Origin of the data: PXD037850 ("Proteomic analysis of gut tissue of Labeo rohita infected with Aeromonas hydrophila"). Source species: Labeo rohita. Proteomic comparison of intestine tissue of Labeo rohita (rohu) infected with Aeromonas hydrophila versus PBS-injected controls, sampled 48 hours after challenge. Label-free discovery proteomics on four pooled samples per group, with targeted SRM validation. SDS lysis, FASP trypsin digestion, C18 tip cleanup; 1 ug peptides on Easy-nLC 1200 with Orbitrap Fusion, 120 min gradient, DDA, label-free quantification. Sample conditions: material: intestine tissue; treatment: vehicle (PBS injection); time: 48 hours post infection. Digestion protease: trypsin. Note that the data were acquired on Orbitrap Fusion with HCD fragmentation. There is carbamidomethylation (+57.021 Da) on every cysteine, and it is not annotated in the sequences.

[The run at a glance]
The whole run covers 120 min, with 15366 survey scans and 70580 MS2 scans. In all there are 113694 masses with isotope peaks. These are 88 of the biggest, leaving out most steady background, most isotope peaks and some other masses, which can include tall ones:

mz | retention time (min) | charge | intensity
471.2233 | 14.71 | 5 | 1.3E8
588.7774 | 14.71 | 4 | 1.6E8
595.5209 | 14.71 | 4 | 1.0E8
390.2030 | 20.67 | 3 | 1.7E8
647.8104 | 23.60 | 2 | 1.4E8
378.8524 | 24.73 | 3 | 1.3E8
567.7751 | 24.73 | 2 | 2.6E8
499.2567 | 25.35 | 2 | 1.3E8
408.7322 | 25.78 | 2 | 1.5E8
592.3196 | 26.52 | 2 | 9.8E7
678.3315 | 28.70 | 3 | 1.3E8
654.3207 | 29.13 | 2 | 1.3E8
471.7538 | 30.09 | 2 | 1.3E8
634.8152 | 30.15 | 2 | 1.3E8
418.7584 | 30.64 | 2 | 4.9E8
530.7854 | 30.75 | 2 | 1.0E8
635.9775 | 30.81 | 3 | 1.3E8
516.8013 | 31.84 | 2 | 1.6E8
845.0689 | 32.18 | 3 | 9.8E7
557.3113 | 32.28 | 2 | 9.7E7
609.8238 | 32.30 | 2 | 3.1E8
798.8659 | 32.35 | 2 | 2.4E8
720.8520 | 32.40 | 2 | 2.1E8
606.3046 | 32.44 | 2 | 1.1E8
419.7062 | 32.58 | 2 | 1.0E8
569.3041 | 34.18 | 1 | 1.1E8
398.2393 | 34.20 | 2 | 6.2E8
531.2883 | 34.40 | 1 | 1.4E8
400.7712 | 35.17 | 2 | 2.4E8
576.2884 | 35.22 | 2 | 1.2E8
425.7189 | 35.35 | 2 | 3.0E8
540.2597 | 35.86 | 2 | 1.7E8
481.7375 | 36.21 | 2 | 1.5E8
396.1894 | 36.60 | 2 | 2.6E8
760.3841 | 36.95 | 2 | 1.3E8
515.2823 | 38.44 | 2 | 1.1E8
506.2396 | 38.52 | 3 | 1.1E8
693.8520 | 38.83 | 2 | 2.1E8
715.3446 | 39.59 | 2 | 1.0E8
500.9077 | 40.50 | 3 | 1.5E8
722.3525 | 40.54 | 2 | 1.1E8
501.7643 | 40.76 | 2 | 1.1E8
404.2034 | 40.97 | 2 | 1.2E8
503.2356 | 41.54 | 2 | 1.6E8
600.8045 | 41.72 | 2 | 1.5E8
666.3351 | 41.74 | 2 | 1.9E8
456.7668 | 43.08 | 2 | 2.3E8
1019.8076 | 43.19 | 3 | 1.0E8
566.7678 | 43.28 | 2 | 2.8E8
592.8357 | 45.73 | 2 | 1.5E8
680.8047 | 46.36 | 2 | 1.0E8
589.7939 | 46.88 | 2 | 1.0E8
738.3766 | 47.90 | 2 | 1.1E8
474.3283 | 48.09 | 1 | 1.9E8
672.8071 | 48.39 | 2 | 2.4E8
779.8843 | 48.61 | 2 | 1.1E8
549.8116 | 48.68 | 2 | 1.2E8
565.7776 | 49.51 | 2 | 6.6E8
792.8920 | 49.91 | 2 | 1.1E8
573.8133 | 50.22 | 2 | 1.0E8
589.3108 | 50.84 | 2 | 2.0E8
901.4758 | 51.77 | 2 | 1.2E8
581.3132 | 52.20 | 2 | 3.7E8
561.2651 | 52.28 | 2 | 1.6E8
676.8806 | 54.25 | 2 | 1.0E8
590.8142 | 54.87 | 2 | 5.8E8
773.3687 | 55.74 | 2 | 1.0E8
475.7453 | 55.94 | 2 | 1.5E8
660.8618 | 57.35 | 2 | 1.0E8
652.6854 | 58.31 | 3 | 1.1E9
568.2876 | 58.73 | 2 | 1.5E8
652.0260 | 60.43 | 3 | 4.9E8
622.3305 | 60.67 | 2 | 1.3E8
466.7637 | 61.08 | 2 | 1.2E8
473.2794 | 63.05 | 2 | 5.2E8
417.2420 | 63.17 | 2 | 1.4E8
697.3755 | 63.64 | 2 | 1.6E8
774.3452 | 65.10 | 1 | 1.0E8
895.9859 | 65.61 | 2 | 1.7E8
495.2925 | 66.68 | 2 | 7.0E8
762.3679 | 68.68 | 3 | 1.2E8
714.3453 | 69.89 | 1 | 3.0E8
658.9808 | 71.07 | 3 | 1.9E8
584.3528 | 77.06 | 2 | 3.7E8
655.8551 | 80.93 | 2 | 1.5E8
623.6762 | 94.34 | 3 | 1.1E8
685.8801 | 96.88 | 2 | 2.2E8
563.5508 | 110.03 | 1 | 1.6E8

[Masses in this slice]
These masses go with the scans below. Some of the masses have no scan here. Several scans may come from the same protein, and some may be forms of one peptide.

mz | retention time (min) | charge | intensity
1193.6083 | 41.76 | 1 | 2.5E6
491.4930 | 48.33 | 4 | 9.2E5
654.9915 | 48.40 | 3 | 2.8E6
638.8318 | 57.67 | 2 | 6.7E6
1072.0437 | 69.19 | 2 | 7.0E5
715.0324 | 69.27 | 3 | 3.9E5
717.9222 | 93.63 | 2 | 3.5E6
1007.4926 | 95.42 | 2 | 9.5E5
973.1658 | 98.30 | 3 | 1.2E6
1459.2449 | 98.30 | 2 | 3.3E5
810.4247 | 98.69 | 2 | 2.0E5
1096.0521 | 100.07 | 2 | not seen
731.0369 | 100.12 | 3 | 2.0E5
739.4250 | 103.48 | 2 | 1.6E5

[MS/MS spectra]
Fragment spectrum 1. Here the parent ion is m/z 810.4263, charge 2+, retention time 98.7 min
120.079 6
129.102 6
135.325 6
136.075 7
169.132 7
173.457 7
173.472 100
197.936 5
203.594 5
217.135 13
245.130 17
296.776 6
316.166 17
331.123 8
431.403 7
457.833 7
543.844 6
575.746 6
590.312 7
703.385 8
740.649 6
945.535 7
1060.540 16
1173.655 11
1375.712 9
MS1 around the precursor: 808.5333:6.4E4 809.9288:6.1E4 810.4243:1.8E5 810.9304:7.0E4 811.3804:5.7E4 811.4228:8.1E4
Fragment annotation: b3 = 316.17, b2 = 245.13, y10 = 1060.54, a2 = 217.14, y11 = 1173.66, y13 = 1375.71, y7 = 703.39, y9 = 945.54, y6 = 590.31, y1-H2O = 129.10
Possible identities:
#1 LMAMLDELLSGDIAK | firm, 99%

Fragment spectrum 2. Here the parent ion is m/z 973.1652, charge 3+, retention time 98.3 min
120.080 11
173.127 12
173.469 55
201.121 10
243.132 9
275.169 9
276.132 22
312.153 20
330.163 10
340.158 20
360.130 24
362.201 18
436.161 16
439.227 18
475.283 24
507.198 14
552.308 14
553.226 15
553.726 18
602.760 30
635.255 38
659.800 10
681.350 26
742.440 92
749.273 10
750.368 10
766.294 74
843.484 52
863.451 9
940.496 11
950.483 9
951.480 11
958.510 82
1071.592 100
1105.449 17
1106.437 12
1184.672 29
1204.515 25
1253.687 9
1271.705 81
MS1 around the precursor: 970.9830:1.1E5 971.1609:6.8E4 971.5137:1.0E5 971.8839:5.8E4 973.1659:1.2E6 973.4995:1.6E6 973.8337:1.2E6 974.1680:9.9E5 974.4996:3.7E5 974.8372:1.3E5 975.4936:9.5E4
Fragment annotation: y11 = 1071.59, y8 = 742.44, y10 = 958.51, y13 = 1271.71, b6 = 766.29, y9 = 843.48, b5 = 635.26, y12 = 1184.67, PNQVLE internal = 681.35, b10 = 1204.52, QCA internal = 360.13, y5 = 475.28, b2 = 276.13, LES-H2O internal = 312.15, PNQ internal = 340.16, y4 = 362.20, PNQV internal = 439.23, b9 = 1105.45, b3 = 436.16, b4 = 507.20, PNQVL internal = 552.31, F immonium = 120.08, y10-H2O = 940.50, y2-NH3 = 201.12, b6-NH3 = 749.27, LES internal = 330.16, y13-H2O = 1253.69, LE internal = 243.13, y3 = 275.17
Possible identities:
#1 FQCAQMPNQVLESISIIDTPGILSGAK | firm, 99%

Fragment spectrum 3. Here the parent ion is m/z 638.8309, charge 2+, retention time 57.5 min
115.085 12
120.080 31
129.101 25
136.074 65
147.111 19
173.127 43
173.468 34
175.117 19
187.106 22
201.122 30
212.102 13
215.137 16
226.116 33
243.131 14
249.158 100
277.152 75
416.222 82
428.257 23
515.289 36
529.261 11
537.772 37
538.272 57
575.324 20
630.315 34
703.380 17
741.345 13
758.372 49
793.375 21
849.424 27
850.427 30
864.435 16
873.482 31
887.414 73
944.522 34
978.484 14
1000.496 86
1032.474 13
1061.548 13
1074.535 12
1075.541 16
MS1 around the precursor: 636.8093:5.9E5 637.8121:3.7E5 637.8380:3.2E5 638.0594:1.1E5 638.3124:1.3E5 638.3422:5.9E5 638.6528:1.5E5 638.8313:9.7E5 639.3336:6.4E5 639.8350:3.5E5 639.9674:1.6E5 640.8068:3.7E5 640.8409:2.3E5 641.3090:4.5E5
Fragment annotation: a2 = 249.16, y9 = 1000.50, y4 = 416.22, b2 = 277.15, y8 = 887.41, Y immonium = 136.07, y7 = 758.37, y5 = 515.29, y6 = 630.32, y1 = 175.12, LE-CO internal = 215.14, LE internal = 243.13, y7-NH3 = 741.35
Possible identities:
#1 YLLEQDVPGSR | firm, 99%

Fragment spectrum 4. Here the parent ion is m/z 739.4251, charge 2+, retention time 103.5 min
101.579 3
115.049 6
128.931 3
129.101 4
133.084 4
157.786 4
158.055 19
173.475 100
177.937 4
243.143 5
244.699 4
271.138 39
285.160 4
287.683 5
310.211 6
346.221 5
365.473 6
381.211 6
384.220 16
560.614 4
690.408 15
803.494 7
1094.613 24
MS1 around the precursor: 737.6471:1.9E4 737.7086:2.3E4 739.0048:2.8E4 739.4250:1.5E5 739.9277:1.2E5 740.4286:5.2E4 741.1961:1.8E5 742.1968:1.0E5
Fragment annotation: b2 = 271.14, y9 = 1094.61, b1 = 158.06, b3 = 384.22, y6 = 690.41, y7 = 803.49, y3 = 381.21, LPV internal = 310.21, a2 = 243.14, y1-H2O = 129.10
Possible identities:
#1 [Carbamyl]-NLIYQLPVIFSK | good, 90%

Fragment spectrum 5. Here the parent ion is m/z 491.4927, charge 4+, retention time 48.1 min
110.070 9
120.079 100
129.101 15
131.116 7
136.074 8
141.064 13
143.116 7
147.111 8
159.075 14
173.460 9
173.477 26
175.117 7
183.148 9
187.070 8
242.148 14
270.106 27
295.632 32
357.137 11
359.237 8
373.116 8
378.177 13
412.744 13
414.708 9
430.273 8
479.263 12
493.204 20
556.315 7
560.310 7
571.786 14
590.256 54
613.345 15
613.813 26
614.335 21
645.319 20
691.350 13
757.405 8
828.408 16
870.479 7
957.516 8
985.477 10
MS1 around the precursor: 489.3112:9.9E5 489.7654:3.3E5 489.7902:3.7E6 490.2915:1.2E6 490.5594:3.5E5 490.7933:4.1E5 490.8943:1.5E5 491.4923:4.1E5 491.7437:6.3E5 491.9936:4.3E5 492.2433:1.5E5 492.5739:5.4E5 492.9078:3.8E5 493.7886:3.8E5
Fragment annotation: F immonium = 120.08, y5 = 590.26, y5++ = 295.63, PGD internal = 270.11, b11++ = 613.81, y4 = 493.20, y1-H2O = 129.10, b2 = 242.15, y3 = 378.18, b8++ = 479.26, SPGD internal = 357.14, H immonium = 110.07, PDC internal = 373.12, y1 = 147.11, b6 = 757.41, b8 = 957.52
Possible identities:
#1 IQLQHHISPGDFPDCAK | firm, 99%

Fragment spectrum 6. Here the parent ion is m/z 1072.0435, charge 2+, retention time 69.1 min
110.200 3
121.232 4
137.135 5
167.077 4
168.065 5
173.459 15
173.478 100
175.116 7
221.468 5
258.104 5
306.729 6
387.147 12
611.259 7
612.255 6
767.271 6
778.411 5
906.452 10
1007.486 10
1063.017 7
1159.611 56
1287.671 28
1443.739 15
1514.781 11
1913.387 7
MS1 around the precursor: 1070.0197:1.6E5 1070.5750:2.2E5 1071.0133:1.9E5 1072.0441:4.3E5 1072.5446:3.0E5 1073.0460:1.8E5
Fragment annotation: y12 = 1159.61, y13 = 1287.67, y15 = 1443.74, b3 = 387.15, y16 = 1514.78, y9 = 906.45, b5-H2O = 611.26, precursor-H2O++ = 1063.02, y1 = 175.12, b5-NH3 = 612.26, y8 = 778.41, b2 = 258.10
Possible identities:
#1 QEEIEAGVQPGVQGGAFLGTR | good, 90%

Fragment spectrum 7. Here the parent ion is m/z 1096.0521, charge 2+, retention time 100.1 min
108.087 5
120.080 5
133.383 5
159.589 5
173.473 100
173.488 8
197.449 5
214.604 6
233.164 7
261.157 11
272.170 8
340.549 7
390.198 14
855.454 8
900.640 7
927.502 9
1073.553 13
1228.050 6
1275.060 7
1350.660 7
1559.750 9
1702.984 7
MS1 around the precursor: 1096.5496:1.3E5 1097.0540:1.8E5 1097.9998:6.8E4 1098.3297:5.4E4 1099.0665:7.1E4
Fragment annotation: b3 = 390.20, y9 = 1073.55, b2 = 261.16, y13 = 1559.75, y7 = 855.45, y2 = 272.17, a2 = 233.16, F immonium = 120.08
Possible identities:
#1 LFELEEEDLFADIQNLPR | good, 90%

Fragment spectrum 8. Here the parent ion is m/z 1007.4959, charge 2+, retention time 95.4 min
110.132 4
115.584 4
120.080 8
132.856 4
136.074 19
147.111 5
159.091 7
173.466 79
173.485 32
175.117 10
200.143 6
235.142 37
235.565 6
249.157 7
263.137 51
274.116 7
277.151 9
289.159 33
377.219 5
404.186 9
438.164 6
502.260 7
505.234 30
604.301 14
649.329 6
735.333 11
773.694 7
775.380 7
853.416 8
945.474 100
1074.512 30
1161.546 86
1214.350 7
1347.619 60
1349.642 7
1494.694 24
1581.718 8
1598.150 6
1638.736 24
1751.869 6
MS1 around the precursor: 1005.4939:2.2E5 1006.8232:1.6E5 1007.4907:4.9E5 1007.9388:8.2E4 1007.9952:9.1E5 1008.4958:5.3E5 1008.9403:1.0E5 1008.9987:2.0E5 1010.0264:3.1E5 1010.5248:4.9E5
Fragment annotation: y8 = 945.47, y10 = 1161.55, y11 = 1347.62, b2 = 263.14, a2 = 235.14, y2 = 289.16, y4 = 505.23, y9 = 1074.51, y12 = 1494.69, y14 = 1638.74, Y immonium = 136.07, y5 = 604.30, y6 = 735.33, y1 = 175.12, y3 = 404.19, YI internal = 277.15, y13 = 1581.72, F immonium = 120.08, b7 = 853.42, W immonium = 159.09, WS internal = 274.12, YI-CO internal = 249.16, b5-H2O = 502.26, b6-H2O = 649.33
Possible identities:
#1 VYIGSFWSEPLMVTDNR | firm, 99%

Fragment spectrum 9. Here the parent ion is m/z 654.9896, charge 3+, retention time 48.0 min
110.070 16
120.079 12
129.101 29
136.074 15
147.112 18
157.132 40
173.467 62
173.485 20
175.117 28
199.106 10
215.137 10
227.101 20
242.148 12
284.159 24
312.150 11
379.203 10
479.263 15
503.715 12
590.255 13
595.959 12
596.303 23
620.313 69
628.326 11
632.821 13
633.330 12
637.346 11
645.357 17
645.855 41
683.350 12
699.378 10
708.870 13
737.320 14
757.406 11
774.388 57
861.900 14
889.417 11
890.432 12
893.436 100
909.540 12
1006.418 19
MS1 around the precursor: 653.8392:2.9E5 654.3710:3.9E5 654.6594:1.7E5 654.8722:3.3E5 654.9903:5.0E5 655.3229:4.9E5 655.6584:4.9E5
Same neutral mass as scan 5, in a different charge state and at about the same time. The peaks in common include scan 5's b2, b6, b8++, y1 and y5.
Fragment annotation: y1-H2O = 129.10, y9 = 1006.42, y1 = 147.11, H immonium = 110.07, b8++ = 479.26, y6 = 737.32, y5 = 590.26, y9++ = 503.72, b2 = 242.15, F immonium = 120.08, b6 = 757.41, b6++ = 379.20
Possible identities:
#1 IQLQHHISPGDFPDCAK | good, 90%

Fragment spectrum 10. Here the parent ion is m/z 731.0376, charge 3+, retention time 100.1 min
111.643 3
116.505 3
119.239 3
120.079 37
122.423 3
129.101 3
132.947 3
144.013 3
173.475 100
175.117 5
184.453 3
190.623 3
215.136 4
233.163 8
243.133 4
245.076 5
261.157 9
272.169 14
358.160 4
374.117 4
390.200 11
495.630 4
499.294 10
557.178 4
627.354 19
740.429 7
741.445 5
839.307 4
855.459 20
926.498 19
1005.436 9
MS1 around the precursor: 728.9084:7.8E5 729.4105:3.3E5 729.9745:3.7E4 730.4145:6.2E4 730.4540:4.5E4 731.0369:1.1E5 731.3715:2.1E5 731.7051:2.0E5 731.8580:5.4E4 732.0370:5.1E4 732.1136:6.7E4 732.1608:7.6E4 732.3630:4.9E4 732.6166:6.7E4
Same neutral mass as scan 7, in a different charge state and at about the same time. Recurring here: scan 7's b2, b3, y2 and y7.
Fragment annotation: F immonium = 120.08, y7 = 855.46, y5 = 627.35, y8 = 926.50, y2 = 272.17, b3 = 390.20, y4 = 499.29, b8 = 1005.44, b2 = 261.16, a2 = 233.16, y6 = 740.43, y1 = 175.12, ED internal = 245.08, EED internal = 374.12, EL-CO internal = 215.14, EL internal = 243.13, EDL internal = 358.16
Possible identities:
#1 LFELEEEDLFADIQNLPR | firm, 99%

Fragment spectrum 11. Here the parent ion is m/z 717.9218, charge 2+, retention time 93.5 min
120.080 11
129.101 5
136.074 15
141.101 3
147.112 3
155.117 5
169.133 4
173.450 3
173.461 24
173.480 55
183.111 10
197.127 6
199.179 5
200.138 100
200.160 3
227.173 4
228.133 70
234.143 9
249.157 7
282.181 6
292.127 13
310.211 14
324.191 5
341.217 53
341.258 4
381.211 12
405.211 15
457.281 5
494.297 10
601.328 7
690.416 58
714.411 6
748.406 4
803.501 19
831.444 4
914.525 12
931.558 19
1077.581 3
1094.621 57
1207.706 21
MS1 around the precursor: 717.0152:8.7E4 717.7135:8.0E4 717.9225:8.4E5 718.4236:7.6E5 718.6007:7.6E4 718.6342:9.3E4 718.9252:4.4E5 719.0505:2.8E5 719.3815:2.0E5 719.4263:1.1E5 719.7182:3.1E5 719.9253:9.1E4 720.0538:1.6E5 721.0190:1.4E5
Against scan 4, this peptide measures about 43.01 Da lighter. Shared peaks include scan 4's y3, y6, y7 and y9. Moved by the same mass: that scan's b2 to 228.13, b3 to 341.22.
Fragment annotation: a2 = 200.14, b2 = 228.13, y6 = 690.42, y9 = 1094.62, b3 = 341.22, y10 = 1207.71, y7 = 803.50, y8 = 931.56, IYQ internal = 405.21, Y immonium = 136.07, LPV internal = 310.21, YQ internal = 292.13, y3 = 381.21, y8-NH3 = 914.53, F immonium = 120.08, y4 = 494.30, y2 = 234.14, PV internal = 197.13, LI-CO internal = 199.18, b3-NH3 = 324.19, y1-H2O = 129.10, y8-H2O++ = 457.28, PV-CO internal = 169.13, LI internal = 227.17, y9-NH3 = 1077.58, y1 = 147.11
Possible identities:
#1 NLIYQLPVIFSK | firm, 99%

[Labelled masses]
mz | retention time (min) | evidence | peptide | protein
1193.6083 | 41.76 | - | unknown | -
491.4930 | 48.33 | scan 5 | IQLQHHISPGDFPDCAK | EH domain-containing protein 2 (A0ABQ8LTC3)
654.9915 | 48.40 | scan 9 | IQLQHHISPGDFPDCAK | EH domain-containing protein 2 (A0ABQ8LTC3)
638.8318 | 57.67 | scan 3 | YLLEQDVPGSR | EH domain-containing protein 2 (A0ABQ8LTC3)
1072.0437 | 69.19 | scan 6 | QEEIEAGVQPGVQGGAFLGTR | EH domain-containing protein 2 (A0ABQ8LTC3)
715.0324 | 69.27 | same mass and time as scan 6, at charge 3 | QEEIEAGVQPGVQGGAFLGTR | EH domain-containing protein 2 (A0ABQ8LTC3)
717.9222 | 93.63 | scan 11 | NLIYQLPVIFSK | EH domain-containing protein 2 (A0ABQ8LTC3)
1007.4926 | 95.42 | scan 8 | VYIGSFWSEPLMVTDNR | EH domain-containing protein 2 (A0ABQ8LTC3)
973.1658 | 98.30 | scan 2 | FQCAQMPNQVLESISIIDTPGILSGAK | EH domain-containing protein 2 (A0ABQ8LTC3)
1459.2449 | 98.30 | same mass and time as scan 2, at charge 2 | FQCAQMPNQVLESISIIDTPGILSGAK | EH domain-containing protein 2 (A0ABQ8LTC3)
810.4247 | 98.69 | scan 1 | LMAMLDELLSGDIAK | EH domain-containing protein 2 (A0ABQ8LTC3)
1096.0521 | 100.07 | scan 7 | LFELEEEDLFADIQNLPR | EH domain-containing protein 2 (A0ABQ8LTC3)
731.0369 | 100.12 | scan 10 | LFELEEEDLFADIQNLPR | EH domain-containing protein 2 (A0ABQ8LTC3)
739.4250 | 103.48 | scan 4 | [Carbamyl]-NLIYQLPVIFSK | EH domain-containing protein 2 (A0ABQ8LTC3)

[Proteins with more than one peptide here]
- Scans 1, 2, 3, 4, 5, 6, 7, 8, 9, 10 and 11: 8 peptides of EH domain-containing protein 2 (H4Q32_014268, A0ABQ8LTC3). These scans cover residues 117-127, 176-202, 292-308, 310-327, 343-371, 391-405 and 412-432 of its 558 residues.